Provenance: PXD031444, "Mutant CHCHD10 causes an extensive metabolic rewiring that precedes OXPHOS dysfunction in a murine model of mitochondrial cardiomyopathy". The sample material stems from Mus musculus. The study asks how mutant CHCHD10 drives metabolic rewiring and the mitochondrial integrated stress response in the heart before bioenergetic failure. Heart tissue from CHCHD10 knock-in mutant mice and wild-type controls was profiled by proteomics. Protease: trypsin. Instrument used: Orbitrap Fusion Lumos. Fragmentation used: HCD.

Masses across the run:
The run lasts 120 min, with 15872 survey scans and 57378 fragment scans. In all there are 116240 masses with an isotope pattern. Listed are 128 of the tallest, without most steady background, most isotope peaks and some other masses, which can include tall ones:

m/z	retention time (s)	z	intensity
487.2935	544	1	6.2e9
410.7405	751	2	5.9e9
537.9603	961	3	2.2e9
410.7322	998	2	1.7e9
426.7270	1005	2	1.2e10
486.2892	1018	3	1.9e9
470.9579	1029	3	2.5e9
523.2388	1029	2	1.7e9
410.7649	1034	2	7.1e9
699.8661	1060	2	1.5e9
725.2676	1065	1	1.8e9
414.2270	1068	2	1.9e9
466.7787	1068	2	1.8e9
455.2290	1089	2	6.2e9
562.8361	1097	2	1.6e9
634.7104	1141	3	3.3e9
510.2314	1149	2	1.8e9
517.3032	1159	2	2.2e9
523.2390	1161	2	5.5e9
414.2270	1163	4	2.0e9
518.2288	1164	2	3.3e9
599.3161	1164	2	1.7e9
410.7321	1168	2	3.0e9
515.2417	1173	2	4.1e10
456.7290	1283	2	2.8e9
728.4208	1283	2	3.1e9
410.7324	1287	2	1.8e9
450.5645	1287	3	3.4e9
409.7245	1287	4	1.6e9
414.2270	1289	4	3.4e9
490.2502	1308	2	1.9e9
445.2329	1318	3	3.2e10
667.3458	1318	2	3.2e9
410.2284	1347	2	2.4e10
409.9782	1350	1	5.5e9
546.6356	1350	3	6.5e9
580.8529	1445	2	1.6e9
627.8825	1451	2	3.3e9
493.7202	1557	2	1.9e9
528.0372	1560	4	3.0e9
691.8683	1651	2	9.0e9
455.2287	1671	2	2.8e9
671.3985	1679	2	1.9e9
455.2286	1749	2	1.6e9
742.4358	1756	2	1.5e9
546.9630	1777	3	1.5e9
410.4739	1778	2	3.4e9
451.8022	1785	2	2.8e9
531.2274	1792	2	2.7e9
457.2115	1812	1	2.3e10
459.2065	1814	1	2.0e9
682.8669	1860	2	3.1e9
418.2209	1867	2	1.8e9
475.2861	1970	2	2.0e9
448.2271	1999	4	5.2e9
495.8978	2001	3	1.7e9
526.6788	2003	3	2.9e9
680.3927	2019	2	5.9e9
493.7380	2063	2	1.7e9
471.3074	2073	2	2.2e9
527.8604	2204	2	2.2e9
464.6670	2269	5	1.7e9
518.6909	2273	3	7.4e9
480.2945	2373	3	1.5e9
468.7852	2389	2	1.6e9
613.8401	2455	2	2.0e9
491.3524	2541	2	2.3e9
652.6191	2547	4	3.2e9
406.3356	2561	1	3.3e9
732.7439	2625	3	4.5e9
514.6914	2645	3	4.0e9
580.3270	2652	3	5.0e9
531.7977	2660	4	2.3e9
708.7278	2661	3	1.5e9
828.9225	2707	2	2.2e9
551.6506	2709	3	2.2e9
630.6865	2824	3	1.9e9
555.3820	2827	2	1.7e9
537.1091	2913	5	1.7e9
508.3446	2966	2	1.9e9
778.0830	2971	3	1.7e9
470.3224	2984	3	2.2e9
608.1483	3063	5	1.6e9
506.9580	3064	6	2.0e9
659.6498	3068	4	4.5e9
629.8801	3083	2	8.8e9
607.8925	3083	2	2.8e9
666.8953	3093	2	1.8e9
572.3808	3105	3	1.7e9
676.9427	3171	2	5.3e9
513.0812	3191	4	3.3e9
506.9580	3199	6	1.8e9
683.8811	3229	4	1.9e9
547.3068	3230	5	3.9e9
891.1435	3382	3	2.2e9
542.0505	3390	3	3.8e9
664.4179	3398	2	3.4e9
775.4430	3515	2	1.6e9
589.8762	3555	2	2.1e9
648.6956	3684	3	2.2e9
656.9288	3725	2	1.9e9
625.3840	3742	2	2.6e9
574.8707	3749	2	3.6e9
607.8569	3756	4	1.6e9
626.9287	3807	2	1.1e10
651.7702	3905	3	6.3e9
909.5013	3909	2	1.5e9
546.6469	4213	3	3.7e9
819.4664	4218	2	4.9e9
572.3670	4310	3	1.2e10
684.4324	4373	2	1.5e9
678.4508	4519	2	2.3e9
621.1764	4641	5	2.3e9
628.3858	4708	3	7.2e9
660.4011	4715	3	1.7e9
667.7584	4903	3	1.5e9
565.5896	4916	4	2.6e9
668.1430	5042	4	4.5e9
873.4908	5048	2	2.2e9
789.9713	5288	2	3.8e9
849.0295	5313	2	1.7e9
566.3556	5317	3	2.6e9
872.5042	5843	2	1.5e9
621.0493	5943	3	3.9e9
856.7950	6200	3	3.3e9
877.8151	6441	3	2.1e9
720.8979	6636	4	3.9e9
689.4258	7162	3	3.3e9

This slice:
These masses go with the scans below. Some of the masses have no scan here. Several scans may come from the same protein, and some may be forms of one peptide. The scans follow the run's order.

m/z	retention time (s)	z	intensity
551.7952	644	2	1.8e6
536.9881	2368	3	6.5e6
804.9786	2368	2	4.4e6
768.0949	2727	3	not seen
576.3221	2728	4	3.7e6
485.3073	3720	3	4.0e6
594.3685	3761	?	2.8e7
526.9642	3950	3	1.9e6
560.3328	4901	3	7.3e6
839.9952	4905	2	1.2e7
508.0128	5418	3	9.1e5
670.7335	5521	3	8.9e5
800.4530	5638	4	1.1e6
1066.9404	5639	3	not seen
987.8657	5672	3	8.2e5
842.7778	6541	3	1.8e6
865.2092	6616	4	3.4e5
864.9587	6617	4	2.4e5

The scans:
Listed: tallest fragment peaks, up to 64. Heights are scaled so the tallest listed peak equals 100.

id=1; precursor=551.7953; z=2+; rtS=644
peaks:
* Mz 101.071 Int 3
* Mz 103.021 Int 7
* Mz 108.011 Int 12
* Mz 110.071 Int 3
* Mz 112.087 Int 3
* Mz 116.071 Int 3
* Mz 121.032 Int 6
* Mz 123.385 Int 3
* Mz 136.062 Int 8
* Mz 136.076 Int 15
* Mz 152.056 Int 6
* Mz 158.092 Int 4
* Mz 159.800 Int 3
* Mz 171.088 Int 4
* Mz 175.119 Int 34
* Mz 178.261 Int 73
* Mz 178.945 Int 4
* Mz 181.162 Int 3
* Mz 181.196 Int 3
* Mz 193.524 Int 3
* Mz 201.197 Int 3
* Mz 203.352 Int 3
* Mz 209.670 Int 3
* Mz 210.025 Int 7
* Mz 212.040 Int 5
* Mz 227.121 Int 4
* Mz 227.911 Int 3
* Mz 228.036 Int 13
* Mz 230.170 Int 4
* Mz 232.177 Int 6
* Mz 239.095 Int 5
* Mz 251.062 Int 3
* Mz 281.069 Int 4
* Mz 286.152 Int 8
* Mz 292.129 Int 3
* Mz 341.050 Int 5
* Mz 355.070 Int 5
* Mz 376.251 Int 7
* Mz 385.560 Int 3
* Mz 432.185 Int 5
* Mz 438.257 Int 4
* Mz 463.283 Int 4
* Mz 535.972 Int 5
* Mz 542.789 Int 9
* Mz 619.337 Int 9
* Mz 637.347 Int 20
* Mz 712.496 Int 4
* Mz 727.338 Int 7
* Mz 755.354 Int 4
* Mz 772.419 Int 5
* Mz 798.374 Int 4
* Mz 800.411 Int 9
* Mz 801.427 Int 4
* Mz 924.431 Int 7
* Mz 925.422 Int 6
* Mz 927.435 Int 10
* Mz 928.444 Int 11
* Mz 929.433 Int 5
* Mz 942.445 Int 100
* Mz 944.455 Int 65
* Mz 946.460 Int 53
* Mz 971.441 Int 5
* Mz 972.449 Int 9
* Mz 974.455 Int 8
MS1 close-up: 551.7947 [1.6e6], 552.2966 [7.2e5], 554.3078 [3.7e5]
Ranking:
#1 (+304.21)-ASSSYQR, 0.90
Protein: Afamin (Afm, O89020)
Peaks accounted for:
101.071	immonium Q
112.087	immonium R-NH3
136.076	immonium Y
158.092	y1-NH3
175.119	y1
286.152	y2-NH3
376.251	b1
463.283	b2
542.789	p-H2O++
619.337	b4-H2O
637.347	b4
727.338	y6
772.419	a5
800.411	b5

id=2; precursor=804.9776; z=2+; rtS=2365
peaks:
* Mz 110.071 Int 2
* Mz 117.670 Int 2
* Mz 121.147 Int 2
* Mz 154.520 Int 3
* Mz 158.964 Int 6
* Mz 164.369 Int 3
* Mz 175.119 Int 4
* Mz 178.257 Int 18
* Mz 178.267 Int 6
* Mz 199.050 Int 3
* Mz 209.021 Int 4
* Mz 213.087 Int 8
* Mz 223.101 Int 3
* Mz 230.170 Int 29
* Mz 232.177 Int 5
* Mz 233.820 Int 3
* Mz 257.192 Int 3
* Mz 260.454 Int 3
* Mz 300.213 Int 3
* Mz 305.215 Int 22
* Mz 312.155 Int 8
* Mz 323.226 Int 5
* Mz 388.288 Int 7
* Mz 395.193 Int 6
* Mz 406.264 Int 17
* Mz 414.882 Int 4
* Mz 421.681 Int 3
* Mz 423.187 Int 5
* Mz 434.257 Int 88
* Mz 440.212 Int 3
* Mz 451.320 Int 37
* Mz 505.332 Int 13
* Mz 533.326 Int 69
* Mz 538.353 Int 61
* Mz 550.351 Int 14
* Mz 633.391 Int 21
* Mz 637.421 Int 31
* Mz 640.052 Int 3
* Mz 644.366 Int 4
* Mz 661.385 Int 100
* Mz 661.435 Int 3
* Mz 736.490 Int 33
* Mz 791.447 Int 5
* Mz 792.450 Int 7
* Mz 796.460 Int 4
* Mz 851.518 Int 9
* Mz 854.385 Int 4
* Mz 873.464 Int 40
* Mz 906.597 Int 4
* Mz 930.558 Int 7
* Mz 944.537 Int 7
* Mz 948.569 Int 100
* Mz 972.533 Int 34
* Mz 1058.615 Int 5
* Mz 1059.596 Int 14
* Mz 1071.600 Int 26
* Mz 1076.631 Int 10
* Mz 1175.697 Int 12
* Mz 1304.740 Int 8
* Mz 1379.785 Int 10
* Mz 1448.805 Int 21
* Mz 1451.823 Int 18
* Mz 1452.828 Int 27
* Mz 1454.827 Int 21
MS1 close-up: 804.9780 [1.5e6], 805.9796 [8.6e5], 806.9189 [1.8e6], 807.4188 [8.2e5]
Ranking:
#1 (+304.21)-EVQPDVVSK(+304.21), 0.99
Protein: Lipoyl synthase, mitochondrial (Lias, Q99M04)
Peaks accounted for:
213.087	internal-PD
305.215	tag ion
312.155	internal-PDV
406.264	a1
434.257	b1
440.212	internal-VQPD
451.320	y1
505.332	a2
533.326	b2
538.353	y2
633.391	a3
637.421	y3
661.385	b3
736.490	y4
796.460	p-NH3++
851.518	y5
873.464	b5
930.558	y6-H2O
944.537	a6
948.569	y6
972.533	b6
1058.615	y7-H2O
1059.596	y7-NH3
1071.600	b7
1076.631	y7
1175.697	y8

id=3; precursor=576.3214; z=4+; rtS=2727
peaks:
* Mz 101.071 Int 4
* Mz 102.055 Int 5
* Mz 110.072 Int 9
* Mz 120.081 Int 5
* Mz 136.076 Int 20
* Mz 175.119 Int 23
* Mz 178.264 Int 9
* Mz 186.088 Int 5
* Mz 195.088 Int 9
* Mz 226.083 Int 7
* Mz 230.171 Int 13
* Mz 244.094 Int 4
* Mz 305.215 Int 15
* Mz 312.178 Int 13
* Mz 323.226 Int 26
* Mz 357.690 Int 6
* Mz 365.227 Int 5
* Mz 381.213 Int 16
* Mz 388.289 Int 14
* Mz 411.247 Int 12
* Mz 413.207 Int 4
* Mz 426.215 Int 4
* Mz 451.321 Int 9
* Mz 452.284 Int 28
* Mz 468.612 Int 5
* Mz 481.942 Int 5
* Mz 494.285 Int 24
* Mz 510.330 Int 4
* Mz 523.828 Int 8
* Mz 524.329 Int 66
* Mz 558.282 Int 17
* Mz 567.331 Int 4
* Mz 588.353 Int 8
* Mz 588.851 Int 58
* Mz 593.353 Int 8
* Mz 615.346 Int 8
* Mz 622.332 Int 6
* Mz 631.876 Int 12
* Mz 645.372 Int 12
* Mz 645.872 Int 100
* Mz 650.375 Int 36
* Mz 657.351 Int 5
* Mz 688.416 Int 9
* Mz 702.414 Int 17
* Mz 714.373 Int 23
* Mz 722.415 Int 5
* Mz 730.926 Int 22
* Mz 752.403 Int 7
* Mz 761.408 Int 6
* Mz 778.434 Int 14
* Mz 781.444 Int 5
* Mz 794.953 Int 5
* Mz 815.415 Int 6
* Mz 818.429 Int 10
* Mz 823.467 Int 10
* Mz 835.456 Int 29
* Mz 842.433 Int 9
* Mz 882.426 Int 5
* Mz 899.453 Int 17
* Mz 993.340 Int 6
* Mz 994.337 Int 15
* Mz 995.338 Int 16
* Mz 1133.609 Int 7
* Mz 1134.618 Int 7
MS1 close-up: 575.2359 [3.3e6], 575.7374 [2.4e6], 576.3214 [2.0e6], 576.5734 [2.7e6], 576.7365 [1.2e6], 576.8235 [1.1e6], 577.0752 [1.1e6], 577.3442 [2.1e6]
Ranking:
#1 (+304.21)-FYK(+304.21)ENLGQGVM(+15.99)VHR, 0.99
Protein: Epoxide hydrolase 1 (Ephx1, Q9D379)
Peaks accounted for:
101.071	immonium Q
102.055	immonium E
110.072	immonium H
120.081	immonium F
136.076	immonium Y
175.119	y1
186.088	internal-GQ
226.083	internal-EN-H2O
244.094	internal-EN
305.215	tag ion
312.178	y2
357.690	y6++
411.247	y3
413.207	y7-NH3++
452.284	b1
494.285	y4-CH4SO
524.329	b3++
558.282	y4
588.851	b4++
593.353	y5-CH4SO
615.346	b2
645.872	b5++
650.375	y6-CH4SO
657.351	y5
702.414	b6++
714.373	y6
722.415	b7-NH3++
730.926	b7++
778.434	y7-CH4SO
794.953	b8++
823.467	b9++
835.456	y12-H2O++
842.433	y7
882.426	y8-NH3
899.453	y8

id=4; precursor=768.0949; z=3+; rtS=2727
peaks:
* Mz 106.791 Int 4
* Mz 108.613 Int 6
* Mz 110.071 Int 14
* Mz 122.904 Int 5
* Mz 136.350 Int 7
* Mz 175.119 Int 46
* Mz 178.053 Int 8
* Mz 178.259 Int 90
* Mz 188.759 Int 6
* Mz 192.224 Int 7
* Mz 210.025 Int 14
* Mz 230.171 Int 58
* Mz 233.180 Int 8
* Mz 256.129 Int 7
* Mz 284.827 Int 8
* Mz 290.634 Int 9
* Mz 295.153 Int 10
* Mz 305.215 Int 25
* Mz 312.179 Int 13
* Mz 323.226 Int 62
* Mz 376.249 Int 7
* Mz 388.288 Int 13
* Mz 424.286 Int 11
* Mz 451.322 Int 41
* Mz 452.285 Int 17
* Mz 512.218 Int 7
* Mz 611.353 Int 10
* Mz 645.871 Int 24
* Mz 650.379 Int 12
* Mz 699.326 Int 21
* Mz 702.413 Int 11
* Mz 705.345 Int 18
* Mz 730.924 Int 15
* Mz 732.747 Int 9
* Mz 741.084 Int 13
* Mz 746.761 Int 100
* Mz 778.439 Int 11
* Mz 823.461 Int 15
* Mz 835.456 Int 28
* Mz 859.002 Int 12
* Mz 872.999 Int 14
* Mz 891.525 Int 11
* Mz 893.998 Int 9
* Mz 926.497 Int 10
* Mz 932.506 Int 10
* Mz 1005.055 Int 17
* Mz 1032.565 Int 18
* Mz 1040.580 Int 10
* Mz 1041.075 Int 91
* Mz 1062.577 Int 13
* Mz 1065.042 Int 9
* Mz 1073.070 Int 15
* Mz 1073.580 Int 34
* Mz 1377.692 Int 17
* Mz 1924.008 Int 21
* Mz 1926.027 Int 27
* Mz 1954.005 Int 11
Same neutral mass as scan 3, in a different charge state and at about the same time. The peaks in common include that scan's b1, b5++, b6++, b7++, b9++, y1 and y2.
Ranking:
#1 (+304.21)-FYK(+304.21)ENLGQGVM(+15.99)VHR, 0.99
Protein: Epoxide hydrolase 1 (Ephx1, Q9D379)
Peaks accounted for:
110.071	immonium H
175.119	y1
295.153	y2-NH3
305.215	tag ion
312.179	y2
424.286	a1
452.285	b1
645.871	b5++
702.413	b6++
730.924	b7++
746.761	p-CH4SO+++
823.461	b9++
835.456	y12-H2O++
872.999	b10++
1062.577	y10-CH4SO

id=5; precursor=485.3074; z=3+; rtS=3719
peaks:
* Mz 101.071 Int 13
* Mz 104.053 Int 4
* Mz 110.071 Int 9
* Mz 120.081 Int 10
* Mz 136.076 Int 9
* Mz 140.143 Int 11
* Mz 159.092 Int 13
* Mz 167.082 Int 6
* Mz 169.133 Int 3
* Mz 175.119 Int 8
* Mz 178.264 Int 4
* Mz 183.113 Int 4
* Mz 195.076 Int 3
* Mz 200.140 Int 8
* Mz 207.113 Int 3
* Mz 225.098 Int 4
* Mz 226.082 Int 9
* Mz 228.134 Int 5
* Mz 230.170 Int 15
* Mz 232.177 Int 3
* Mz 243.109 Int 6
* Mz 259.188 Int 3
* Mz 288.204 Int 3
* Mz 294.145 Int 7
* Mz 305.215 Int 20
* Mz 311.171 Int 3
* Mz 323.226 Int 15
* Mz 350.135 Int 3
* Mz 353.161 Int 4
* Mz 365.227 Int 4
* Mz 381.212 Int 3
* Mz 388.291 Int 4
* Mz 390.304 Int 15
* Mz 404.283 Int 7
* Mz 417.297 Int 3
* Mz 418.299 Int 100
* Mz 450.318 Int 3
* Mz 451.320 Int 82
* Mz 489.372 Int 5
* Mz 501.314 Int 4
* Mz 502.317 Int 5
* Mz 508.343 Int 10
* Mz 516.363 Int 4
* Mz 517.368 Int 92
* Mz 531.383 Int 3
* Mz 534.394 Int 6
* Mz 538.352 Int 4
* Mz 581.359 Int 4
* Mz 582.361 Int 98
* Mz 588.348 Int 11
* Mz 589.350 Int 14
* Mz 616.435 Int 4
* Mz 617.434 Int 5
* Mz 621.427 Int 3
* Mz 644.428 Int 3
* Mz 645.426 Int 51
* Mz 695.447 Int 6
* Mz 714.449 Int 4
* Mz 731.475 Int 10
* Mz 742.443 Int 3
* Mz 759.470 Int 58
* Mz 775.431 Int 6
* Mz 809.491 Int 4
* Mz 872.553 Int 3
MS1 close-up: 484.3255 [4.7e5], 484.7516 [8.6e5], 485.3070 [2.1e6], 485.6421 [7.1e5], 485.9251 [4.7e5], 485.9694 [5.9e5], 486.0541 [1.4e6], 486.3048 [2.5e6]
Ranking:
#1 (+304.21)-LVQNIMK(+304.21), 0.99
Protein: Cysteine desulfurase (Nfs1, Q9Z1J3)
Peaks accounted for:
101.071	immonium Q
104.053	immonium M
200.140	internal-VQ-CO
228.134	internal-VQ
243.109	internal-QN
305.215	tag ion
390.304	a1
418.299	b1
451.320	y1
489.372	a2
517.368	b2
582.361	y2
617.434	a3
645.426	b3
695.447	y3
731.475	a4
742.443	b4-NH3
759.470	b4
809.491	y4
872.553	b5

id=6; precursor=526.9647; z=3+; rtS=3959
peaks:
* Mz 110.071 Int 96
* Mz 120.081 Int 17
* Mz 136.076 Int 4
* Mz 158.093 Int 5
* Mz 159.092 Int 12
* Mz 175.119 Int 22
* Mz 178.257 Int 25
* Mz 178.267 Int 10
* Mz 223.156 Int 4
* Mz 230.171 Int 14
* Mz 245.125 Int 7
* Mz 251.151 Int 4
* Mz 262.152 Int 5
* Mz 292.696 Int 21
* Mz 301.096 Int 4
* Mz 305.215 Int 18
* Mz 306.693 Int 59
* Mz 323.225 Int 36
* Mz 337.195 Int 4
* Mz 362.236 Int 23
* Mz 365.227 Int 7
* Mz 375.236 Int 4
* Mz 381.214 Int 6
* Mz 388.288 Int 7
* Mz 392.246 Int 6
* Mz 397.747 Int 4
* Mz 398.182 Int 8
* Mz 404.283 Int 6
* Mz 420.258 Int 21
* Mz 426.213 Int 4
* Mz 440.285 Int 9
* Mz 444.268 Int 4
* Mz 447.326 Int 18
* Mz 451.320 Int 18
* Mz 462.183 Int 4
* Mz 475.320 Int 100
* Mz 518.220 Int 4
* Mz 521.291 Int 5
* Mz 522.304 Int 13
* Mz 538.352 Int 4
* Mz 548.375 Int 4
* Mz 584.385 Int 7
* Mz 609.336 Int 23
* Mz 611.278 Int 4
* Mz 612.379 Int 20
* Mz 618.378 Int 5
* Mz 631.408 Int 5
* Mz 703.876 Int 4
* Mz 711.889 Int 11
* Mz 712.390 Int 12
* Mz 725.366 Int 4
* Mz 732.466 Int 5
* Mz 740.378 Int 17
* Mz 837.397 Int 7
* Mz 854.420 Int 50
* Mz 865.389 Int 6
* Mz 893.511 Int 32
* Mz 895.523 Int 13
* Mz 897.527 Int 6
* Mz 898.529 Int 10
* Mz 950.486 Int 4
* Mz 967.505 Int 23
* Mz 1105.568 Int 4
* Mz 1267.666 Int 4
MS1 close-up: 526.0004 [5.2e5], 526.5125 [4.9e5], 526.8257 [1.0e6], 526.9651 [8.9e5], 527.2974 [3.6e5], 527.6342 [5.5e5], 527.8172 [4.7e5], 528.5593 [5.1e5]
Ranking:
#1 (+304.21)-GLHLNMSFISR, 0.99
Protein: Epoxide hydrolase 1 (Ephx1, Q9D379)
Peaks accounted for:
110.071	immonium H
120.081	immonium F
158.093	y1-NH3
175.119	y1
223.156	internal-LH-CO
245.125	y2-NH3
251.151	internal-LH
262.152	y2
305.215	tag ion
306.693	b3++
362.236	b1
375.236	y3
420.258	b5++
447.326	a2
475.320	b2
521.291	p-NH3+++
522.304	y4
584.385	a3
609.336	y5
612.379	b3
740.378	y6
837.397	y7-NH3
854.420	y7
950.486	y8-NH3
967.505	y8

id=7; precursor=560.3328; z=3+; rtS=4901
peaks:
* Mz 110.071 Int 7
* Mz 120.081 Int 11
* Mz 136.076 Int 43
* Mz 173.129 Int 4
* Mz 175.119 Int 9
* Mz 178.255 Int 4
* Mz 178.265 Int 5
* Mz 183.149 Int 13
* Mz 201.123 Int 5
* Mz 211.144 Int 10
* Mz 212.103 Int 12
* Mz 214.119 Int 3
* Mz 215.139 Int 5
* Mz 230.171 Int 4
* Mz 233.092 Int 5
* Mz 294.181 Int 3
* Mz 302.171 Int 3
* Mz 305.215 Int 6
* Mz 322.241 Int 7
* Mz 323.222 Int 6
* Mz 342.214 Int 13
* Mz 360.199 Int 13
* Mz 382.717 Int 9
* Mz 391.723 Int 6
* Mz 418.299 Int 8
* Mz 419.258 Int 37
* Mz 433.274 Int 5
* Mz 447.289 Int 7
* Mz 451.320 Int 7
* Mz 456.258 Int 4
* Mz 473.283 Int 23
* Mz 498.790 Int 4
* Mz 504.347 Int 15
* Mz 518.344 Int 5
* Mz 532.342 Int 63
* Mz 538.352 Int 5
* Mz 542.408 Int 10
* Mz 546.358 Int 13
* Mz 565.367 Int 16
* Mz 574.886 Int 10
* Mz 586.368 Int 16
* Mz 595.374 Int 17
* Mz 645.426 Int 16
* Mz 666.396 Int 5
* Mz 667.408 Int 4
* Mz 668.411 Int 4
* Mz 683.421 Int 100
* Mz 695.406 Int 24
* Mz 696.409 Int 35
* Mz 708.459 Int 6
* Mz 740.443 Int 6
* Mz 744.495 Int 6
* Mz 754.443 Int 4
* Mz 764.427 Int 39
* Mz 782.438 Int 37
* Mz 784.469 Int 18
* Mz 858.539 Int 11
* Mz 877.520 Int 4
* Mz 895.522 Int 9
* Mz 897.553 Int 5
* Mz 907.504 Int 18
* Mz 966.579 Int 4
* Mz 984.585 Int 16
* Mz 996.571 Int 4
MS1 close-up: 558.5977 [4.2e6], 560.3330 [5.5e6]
Ranking:
#1 (+304.21)-NIYSLTPLLGQR, 0.99
Protein: Epoxide hydrolase 1 (Ephx1, Q9D379)
Peaks accounted for:
136.076	immonium Y
173.129	internal-SL-CO
175.119	y1
183.149	internal-PL-CO
201.123	internal-SL
211.144	internal-PL
215.139	internal-LT
302.171	internal-SLT
305.215	tag ion
342.214	y6++
360.199	y3
419.258	b1
456.258	y4-NH3
473.283	y4
504.347	a2
532.342	b2
586.368	y5
666.396	y6-NH3
667.408	a3
683.421	y6
695.406	b3
754.443	a4
764.427	b4-H2O
782.438	b4
784.469	y7
895.522	b5
897.553	y8
966.579	y9-H2O
984.585	y9
996.571	b6

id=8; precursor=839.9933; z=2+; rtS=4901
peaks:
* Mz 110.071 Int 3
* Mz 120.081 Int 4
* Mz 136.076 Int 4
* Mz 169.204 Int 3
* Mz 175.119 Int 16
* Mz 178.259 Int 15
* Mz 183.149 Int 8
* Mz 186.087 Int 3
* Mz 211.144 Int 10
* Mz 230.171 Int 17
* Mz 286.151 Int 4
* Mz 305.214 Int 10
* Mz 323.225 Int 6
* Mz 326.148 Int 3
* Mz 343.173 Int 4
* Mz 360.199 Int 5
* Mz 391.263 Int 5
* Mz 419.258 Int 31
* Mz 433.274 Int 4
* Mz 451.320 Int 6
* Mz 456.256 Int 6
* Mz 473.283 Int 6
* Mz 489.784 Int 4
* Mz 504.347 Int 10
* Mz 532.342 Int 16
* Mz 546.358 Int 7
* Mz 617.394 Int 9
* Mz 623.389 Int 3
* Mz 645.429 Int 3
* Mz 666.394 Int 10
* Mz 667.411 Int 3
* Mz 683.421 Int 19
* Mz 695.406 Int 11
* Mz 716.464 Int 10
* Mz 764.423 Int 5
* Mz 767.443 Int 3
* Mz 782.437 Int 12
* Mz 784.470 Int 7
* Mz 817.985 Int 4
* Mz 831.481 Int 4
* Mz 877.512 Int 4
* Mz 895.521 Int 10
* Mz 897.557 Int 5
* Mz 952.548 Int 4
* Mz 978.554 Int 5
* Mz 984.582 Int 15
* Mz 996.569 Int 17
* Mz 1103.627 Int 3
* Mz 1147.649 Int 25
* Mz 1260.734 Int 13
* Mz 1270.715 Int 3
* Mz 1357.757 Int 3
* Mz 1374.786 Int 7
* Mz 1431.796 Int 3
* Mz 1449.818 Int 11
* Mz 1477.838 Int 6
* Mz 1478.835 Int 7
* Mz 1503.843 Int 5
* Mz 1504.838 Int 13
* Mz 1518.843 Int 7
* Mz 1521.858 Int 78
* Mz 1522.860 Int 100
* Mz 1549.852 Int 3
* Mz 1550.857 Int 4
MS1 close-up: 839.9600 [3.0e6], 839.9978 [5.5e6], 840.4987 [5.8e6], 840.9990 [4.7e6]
The same neutral mass as scan 7, at another charge and at about the same time. The peaks in common include that scan's b6, y1, y3, y4, y6, y7, y8 and y9.
Ranking:
#1 (+304.21)-NIYSLTPLLGQR, 0.99
Protein: Epoxide hydrolase 1 (Ephx1, Q9D379)
Peaks accounted for:
136.076	immonium Y
175.119	y1
183.149	internal-PL-CO
186.087	internal-GQ
211.144	internal-PL
286.151	y2-NH3
305.214	tag ion
343.173	y3-NH3
360.199	y3
391.263	a1
419.258	b1
456.256	y4-NH3
473.283	y4
504.347	a2
532.342	b2
666.394	y6-NH3
667.411	a3
683.421	y6
695.406	b3
764.423	b4-H2O
767.443	y7-NH3
782.437	b4
784.470	y7
831.481	p-NH3++
877.512	b5-H2O
895.521	b5
897.557	y8
978.554	b6-H2O
984.582	y9
996.569	b6
1147.649	y10
1260.734	y11

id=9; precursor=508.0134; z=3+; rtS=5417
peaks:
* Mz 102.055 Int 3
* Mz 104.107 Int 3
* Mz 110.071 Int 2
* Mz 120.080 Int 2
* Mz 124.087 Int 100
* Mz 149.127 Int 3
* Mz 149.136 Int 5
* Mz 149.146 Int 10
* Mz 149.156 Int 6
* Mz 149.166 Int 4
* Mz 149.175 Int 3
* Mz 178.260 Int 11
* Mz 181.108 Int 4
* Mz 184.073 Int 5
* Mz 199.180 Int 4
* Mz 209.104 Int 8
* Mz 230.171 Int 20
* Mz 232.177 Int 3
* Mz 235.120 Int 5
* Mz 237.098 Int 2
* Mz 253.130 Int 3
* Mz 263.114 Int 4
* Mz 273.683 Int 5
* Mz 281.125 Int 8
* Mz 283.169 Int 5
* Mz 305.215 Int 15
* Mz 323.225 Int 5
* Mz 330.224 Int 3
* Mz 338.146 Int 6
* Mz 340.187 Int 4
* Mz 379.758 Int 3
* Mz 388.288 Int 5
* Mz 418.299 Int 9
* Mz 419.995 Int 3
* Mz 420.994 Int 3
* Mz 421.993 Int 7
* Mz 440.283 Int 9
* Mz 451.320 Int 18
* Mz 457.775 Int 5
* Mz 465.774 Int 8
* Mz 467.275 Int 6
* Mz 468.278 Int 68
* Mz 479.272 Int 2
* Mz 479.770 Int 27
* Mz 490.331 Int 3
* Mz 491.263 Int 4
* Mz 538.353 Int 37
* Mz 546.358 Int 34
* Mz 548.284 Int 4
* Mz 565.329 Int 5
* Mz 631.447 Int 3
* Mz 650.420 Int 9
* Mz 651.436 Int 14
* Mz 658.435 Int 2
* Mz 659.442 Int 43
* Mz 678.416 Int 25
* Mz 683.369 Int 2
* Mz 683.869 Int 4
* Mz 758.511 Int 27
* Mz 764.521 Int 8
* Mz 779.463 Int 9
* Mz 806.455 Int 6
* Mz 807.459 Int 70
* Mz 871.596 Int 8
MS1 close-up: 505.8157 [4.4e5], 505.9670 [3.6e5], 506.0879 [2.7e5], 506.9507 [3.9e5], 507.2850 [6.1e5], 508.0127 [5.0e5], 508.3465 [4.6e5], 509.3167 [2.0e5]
Ranking:
#1 (+304.21)-LQLVLLSK(+304.21), 0.99
Protein: Protein O-glucosyltransferase 3 (Poglut3, G5E897)
Peaks accounted for:
305.215	tag ion
418.299	b1
451.320	y1
538.353	y2
546.358	b2
631.447	a3
651.436	y3
659.442	b3
758.511	b4
764.521	y4
871.596	b5

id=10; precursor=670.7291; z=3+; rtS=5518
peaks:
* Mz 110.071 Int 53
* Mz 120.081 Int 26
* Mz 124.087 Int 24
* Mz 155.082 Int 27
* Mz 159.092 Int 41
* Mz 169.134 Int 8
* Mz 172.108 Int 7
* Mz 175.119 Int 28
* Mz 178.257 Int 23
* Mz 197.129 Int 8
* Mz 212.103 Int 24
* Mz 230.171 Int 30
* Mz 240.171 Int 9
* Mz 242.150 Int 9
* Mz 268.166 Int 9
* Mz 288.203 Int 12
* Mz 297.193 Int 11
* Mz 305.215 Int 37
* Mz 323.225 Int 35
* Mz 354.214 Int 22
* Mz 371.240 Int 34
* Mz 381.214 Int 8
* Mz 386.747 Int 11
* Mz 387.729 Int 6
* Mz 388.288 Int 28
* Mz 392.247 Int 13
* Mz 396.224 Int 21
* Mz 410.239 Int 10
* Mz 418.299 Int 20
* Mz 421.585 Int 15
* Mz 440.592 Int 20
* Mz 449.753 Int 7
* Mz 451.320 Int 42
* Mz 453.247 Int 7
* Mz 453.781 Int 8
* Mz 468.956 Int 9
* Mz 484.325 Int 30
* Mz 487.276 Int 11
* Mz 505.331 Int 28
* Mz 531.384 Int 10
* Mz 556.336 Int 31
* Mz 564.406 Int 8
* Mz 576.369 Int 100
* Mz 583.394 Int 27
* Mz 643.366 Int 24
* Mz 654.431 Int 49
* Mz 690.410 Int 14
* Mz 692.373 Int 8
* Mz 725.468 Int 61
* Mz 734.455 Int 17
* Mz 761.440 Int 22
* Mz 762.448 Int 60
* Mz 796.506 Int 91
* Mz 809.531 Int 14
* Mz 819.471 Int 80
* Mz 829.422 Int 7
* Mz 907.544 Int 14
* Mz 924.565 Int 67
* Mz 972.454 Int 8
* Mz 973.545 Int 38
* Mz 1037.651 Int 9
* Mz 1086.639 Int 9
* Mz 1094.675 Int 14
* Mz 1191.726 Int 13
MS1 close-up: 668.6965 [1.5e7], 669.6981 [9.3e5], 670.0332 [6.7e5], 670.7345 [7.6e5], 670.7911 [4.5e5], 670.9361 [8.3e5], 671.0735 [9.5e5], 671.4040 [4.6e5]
Ranking:
#1 (+304.21)-SLAWGPGLQAAAVLPVR, 0.90
Protein: Protein O-glucosyltransferase 3 (Poglut3, G5E897)
Peaks accounted for:
155.082	internal-GP
159.092	immonium W
169.134	internal-PV-CO
175.119	y1
197.129	internal-PV
212.103	internal-GPG
242.150	internal-LQ
268.166	internal-PGL
305.215	tag ion
354.214	y3-NH3
371.240	y3
392.247	b1
396.224	internal-PGLQ
484.325	y4
505.331	b2
576.369	b3
583.394	y5
654.431	y6
725.468	y7
734.455	a4
762.448	b4
796.506	y8
819.471	b5
907.544	y9-NH3
924.565	y9
973.545	b7
1037.651	y10
1086.639	b8
1094.675	y11
1191.726	y12

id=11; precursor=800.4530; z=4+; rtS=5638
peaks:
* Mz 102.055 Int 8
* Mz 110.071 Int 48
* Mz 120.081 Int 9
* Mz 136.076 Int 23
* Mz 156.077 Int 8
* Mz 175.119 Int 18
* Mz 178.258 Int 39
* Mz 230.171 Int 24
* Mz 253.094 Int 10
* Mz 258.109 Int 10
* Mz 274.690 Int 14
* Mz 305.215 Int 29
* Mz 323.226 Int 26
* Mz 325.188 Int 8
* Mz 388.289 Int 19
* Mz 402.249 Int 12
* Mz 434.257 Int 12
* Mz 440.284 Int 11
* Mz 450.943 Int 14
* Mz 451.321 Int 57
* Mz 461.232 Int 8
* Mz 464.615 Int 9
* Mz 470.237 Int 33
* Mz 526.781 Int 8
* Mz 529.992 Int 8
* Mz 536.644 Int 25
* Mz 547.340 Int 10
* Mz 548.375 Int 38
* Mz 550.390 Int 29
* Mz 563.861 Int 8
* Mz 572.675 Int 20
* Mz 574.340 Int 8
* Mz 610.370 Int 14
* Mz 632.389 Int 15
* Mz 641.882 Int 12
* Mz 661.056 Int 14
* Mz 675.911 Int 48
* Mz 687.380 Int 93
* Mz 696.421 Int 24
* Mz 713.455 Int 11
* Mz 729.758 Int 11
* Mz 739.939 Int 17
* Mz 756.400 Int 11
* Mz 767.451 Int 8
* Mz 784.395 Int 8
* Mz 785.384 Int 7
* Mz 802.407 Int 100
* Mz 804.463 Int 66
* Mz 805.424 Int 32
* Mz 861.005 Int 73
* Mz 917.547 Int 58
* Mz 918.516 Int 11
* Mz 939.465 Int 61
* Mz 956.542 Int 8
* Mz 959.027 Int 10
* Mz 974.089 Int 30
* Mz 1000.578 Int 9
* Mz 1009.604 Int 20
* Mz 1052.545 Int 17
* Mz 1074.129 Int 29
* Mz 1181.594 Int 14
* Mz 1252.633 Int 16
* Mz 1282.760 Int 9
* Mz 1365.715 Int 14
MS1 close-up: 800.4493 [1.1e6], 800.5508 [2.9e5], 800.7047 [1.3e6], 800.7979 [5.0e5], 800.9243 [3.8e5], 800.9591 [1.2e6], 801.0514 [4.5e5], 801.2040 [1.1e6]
Ranking:
#1 (+304.21)-EIEELK(+304.21)QELILAEIHN(+0.98)GVEQVR, 0.99
Protein: Aminoacyl tRNA synthase complex-interacting multifunctional protein 1 (Aimp1, P31230)
Peaks accounted for:
102.055	immonium E
110.071	immonium H
175.119	y1
253.094	internal-HN(+0.98)
258.109	internal-QE
305.215	tag ion
402.249	y3
434.257	b1
461.232	y8-H2O++
470.237	y8++
526.781	y9++
547.340	b2
675.911	b6++
687.380	y6
739.939	b7++
784.395	y7-H2O
785.384	y7-NH3
802.407	y7
804.463	b8++
805.424	b4
861.005	b9++
917.547	b10++
918.516	b5
939.465	y8
974.089	b11++
1009.604	b12++
1052.545	y9
1074.129	b13++
1181.594	y10
1252.633	y11
1365.715	y12

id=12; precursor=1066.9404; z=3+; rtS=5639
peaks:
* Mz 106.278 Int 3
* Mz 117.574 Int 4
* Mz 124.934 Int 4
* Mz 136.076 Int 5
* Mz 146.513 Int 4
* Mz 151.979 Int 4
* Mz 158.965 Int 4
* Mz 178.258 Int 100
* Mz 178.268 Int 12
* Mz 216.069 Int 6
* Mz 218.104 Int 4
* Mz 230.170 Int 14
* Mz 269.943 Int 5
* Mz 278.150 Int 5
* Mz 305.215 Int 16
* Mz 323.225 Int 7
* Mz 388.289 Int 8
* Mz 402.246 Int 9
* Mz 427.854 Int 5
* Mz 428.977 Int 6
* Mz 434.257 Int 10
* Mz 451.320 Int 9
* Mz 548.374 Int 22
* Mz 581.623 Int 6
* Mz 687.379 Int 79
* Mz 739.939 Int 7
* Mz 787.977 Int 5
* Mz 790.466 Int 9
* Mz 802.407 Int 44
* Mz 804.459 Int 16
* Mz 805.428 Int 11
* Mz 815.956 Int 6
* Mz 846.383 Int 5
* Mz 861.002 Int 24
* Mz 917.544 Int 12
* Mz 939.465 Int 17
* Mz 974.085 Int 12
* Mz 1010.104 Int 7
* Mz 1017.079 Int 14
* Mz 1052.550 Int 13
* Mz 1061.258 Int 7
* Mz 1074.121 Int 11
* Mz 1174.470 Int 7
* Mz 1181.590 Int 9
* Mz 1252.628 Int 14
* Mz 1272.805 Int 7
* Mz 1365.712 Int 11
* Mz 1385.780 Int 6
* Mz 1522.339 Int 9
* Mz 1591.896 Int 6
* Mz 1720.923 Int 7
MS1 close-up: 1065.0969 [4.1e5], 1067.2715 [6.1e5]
Same neutral mass as scan 11, in a different charge state and at about the same time. The peaks in common include that scan's y3, y6, y7, y8, y9, y10, y11 and y12.
Ranking:
#1 (+304.21)-EIEELK(+304.21)QELILAEIHN(+0.98)GVEQVR, 0.99
Protein: Aminoacyl tRNA synthase complex-interacting multifunctional protein 1 (Aimp1, P31230)
Peaks accounted for:
305.215	tag ion
402.246	y3
434.257	b1
687.379	y6
739.939	b7++
802.407	y7
804.459	b8++
805.428	b4
861.002	b9++
917.544	b10++
939.465	y8
974.085	b11++
1052.550	y9
1061.258	p-NH3+++
1074.121	b13++
1181.590	y10
1252.628	y11
1365.712	y12
1720.923	y15

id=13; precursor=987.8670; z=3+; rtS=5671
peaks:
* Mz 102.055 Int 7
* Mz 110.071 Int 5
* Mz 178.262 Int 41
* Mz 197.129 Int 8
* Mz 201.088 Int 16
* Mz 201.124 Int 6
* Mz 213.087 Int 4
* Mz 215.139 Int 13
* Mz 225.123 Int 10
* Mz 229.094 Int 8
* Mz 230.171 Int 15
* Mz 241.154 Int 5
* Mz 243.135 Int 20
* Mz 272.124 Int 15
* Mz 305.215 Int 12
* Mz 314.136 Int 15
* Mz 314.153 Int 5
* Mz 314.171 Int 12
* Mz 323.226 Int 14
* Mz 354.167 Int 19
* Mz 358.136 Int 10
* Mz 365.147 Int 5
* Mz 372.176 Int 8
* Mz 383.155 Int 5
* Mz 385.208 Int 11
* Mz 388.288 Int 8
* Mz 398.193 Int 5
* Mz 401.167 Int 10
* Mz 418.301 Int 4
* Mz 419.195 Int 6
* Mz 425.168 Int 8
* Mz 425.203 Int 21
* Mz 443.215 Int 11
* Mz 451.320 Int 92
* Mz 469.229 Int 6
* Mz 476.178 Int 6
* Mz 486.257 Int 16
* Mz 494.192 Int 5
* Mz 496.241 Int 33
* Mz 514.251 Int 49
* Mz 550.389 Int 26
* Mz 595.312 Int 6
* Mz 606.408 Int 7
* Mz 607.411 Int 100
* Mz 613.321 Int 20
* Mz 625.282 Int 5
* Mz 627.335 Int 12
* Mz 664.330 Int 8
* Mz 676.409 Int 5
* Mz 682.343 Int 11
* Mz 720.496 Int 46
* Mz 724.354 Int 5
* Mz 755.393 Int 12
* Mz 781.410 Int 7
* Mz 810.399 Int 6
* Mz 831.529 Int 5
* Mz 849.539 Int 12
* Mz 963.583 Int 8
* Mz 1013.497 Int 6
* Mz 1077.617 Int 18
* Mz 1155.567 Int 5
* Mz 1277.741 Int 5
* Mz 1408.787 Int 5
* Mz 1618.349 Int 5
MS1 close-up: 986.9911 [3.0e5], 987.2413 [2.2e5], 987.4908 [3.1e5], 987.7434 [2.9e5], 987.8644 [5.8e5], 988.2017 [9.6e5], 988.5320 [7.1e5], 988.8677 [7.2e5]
Ranking:
#1 ELEAAIQPDTSLVSVMTVNNEIGVK(+304.21), 0.99
Protein: Cysteine desulfurase (Nfs1, Q9Z1J3)
Peaks accounted for:
102.055	a1
201.088	internal-EA
201.124	internal-SL
213.087	internal-PD
215.139	a2
225.123	b2-H2O
229.094	internal-NN
243.135	b2
272.124	internal-EAA
305.215	tag ion
314.136	internal-PDT
314.171	internal-LEA
354.167	b3-H2O
358.136	internal-NNE
372.176	b3
385.208	internal-LEAA
401.167	internal-PDTS
419.195	internal-SVMT
425.203	b4-H2O
443.215	b4
451.320	y1
486.257	a5
496.241	b5-H2O
514.251	b5
550.389	y2
607.411	y3
613.321	internal-PDTSLV
627.335	b6
720.496	y4
755.393	b7
831.529	y5-H2O
849.539	y5
963.583	y6
1077.617	y7
1277.741	y9
1408.787	y10

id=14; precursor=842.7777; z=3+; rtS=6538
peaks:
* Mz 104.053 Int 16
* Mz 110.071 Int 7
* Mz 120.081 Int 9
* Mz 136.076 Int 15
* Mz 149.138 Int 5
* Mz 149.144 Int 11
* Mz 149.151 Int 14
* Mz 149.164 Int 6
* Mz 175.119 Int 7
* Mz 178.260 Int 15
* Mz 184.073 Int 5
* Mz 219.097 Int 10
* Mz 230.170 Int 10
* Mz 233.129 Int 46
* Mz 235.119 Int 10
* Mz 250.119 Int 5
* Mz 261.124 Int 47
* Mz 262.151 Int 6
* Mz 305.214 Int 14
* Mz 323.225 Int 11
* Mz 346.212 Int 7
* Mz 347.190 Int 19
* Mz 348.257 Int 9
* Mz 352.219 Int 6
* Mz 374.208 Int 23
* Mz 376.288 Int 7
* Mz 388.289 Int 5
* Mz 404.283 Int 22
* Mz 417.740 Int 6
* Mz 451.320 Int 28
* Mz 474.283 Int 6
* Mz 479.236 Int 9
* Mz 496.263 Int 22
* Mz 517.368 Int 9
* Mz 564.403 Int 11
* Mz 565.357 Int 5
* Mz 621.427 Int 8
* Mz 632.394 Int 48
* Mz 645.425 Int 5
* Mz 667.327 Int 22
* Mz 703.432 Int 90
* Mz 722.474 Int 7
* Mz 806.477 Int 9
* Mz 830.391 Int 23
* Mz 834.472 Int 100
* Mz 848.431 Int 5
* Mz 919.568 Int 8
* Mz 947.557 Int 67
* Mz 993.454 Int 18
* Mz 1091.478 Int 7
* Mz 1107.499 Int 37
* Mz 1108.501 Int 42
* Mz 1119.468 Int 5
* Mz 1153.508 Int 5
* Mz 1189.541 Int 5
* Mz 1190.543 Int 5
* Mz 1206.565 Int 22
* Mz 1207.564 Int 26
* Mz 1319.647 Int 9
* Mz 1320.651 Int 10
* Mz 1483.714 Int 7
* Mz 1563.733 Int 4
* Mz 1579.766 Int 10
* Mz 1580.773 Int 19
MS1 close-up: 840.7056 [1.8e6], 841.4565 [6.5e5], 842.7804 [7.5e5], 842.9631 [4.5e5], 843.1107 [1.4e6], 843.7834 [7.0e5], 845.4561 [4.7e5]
Ranking:
#1 (+304.21)-VLDAMLPYLVNYYGNPHSR, 0.99
Protein: Cysteine desulfurase (Nfs1, Q9Z1J3)
Peaks accounted for:
104.053	immonium M
110.071	immonium H
136.076	immonium Y
175.119	y1
233.129	internal-PY-CO
235.119	internal-PH
261.124	internal-PY
262.151	y2
305.214	tag ion
374.208	internal-LPY
376.288	a1
404.283	b1
479.236	y4-NH3
496.263	y4
517.368	b2
632.394	b3
667.327	y6
703.432	b4
806.477	a5
830.391	y7
834.472	b5
947.557	b6
993.454	y8
1107.499	y9
1108.501	y9 13C
1189.541	y10-NH3
1190.543	y10-NH3 13C
1206.565	y10
1207.564	y10 13C
1319.647	y11
1320.651	y11 13C
1579.766	y13

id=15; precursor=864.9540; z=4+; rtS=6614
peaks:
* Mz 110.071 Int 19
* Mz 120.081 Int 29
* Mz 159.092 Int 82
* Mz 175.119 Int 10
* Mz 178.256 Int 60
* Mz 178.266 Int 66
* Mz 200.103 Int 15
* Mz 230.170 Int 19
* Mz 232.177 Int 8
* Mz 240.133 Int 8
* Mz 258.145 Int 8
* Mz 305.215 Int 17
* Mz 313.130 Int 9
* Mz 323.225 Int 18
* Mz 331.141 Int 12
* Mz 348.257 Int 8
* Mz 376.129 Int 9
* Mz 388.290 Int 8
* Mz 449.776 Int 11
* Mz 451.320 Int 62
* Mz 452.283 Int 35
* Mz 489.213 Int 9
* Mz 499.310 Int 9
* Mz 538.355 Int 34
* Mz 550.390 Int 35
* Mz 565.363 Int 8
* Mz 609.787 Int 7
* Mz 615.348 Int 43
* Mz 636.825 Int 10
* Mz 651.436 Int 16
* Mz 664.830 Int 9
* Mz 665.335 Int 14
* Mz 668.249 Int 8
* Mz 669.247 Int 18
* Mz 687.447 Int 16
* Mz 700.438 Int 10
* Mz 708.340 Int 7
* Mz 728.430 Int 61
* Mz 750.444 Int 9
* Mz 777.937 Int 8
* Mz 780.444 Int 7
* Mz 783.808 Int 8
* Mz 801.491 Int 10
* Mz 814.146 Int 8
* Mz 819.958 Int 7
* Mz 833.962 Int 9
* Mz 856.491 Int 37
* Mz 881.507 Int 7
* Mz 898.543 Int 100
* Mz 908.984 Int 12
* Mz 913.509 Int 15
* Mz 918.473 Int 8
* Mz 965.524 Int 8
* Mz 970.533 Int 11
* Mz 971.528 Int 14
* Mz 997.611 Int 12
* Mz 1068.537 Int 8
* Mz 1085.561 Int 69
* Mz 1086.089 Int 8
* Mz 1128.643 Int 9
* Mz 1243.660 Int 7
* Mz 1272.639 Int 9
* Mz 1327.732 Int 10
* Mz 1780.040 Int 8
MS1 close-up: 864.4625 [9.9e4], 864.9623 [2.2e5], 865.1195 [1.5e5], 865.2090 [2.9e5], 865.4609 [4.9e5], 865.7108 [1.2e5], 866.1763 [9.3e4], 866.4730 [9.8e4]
Ranking:
#1 (+304.21)-FYIQGGDWGSLIC(+57.02)TNIAQMVPNHVK(+304.21), 0.90
Protein: Epoxide hydrolase 1 (Ephx1, Q9D379)
Peaks accounted for:
110.071	immonium H
120.081	immonium F
159.092	immonium W
200.103	internal-AQ
240.133	internal-GSL-H2O
258.145	internal-GSL
305.215	tag ion
313.130	internal-WGS-H2O
331.141	internal-WGS
376.129	internal-C(+57.02)TN
449.776	y5++
451.320	y1
452.283	b1
489.213	internal-IC(+57.02)TN
499.310	y6++
550.390	y2
615.348	b2
687.447	y3
700.438	a3
728.430	b3
777.937	y11++
801.491	y4
819.958	y12-NH3++
856.491	b4
881.507	y5-NH3
898.543	y5
913.509	b5
970.533	b6
997.611	y6
1068.537	b7-NH3
1085.561	b7
1128.643	y7

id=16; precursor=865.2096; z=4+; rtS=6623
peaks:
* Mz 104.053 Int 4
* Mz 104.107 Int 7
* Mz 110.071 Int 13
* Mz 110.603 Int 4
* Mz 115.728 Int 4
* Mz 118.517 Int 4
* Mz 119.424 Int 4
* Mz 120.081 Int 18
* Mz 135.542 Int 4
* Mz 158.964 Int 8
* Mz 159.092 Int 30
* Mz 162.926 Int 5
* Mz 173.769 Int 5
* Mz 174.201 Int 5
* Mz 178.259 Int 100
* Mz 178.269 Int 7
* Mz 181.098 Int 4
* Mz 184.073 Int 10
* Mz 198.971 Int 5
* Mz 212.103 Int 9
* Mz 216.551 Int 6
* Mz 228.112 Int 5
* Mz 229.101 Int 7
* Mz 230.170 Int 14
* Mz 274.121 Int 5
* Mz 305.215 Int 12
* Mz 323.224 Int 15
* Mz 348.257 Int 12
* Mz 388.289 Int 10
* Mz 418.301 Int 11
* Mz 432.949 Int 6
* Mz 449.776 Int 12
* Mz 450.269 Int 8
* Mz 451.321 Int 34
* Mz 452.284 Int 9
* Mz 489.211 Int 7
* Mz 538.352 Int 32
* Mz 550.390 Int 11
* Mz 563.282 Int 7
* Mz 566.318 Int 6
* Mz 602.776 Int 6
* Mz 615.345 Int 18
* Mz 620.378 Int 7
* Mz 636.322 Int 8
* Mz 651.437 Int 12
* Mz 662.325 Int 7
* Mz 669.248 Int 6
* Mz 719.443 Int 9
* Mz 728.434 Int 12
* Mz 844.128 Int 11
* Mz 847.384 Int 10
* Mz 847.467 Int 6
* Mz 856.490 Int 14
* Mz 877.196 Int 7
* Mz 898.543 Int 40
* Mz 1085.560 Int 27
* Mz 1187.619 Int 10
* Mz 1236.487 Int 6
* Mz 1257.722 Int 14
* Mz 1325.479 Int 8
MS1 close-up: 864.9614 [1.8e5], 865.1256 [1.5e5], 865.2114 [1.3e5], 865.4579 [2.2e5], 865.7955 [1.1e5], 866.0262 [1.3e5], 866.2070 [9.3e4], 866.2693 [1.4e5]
Ranking:
#1 (+304.21)-FYIQGGDWGSLIC(+57.02)TNIAQMVPNHVK(+304.21) as its M+1 isotope, 0.85
Protein: Epoxide hydrolase 1 (Ephx1, Q9D379)
Peaks accounted for:
104.053	immonium M
110.071	immonium H
120.081	immonium F
159.092	immonium W
305.215	tag ion
449.776	y5++
451.321	y1
452.284	b1
489.211	internal-IC(+57.02)TN
550.390	y2
615.345	b2
728.434	b3
856.490	b4
898.543	y5
1085.560	b7

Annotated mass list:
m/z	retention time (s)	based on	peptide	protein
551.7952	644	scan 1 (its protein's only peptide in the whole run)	(+304.21)-ASSSYQR	Afm (rests on one peptide)
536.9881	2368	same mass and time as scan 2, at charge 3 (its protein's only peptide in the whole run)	(+304.21)-EVQPDVVSK(+304.21)	Lias (rests on one peptide)
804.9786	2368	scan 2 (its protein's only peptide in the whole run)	(+304.21)-EVQPDVVSK(+304.21)	Lias (rests on one peptide)
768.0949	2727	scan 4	(+304.21)-FYK(+304.21)ENLGQGVM(+15.99)VHR	Ephx1
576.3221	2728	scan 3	(+304.21)-FYK(+304.21)ENLGQGVM(+15.99)VHR	Ephx1
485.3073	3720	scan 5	(+304.21)-LVQNIMK(+304.21)	Nfs1
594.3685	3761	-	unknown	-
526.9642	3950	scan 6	(+304.21)-GLHLNMSFISR	Ephx1
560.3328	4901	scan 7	(+304.21)-NIYSLTPLLGQR	Ephx1
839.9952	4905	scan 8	(+304.21)-NIYSLTPLLGQR	Ephx1
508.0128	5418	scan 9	(+304.21)-LQLVLLSK(+304.21)	Poglut3
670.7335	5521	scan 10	(+304.21)-SLAWGPGLQAAAVLPVR	Poglut3
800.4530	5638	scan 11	(+304.21)-EIEELK(+304.21)QELILAEIHN(+0.98)GVEQVR	Aimp1
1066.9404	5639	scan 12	(+304.21)-EIEELK(+304.21)QELILAEIHN(+0.98)GVEQVR	Aimp1
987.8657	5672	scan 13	ELEAAIQPDTSLVSVMTVNNEIGVK(+304.21)	Nfs1
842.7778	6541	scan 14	(+304.21)-VLDAMLPYLVNYYGNPHSR	Nfs1
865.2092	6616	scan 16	(+304.21)-FYIQGGDWGSLIC(+57.02)TNIAQMVPNHVK(+304.21) as its M+1 isotope	Ephx1
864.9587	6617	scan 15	(+304.21)-FYIQGGDWGSLIC(+57.02)TNIAQMVPNHVK(+304.21)	Ephx1

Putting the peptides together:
- Scans 3, 4, 6, 7, 8, 15 and 16: 4 peptides of Epoxide hydrolase 1 (Ephx1, Q9D379). These scans cover residues 220-267 and 373-386 of its 455 residues.
- Scans 5, 13 and 14: 3 peptides of Cysteine desulfurase (Nfs1, Q9Z1J3). These scans cover residues 75-93, 190-214 and 331-337 of its 459 residues.
- Scans 9 and 10: 2 peptides of Protein O-glucosyltransferase 3 (Poglut3, G5E897). These scans cover residues 27-43 and 319-326 of its 503 residues.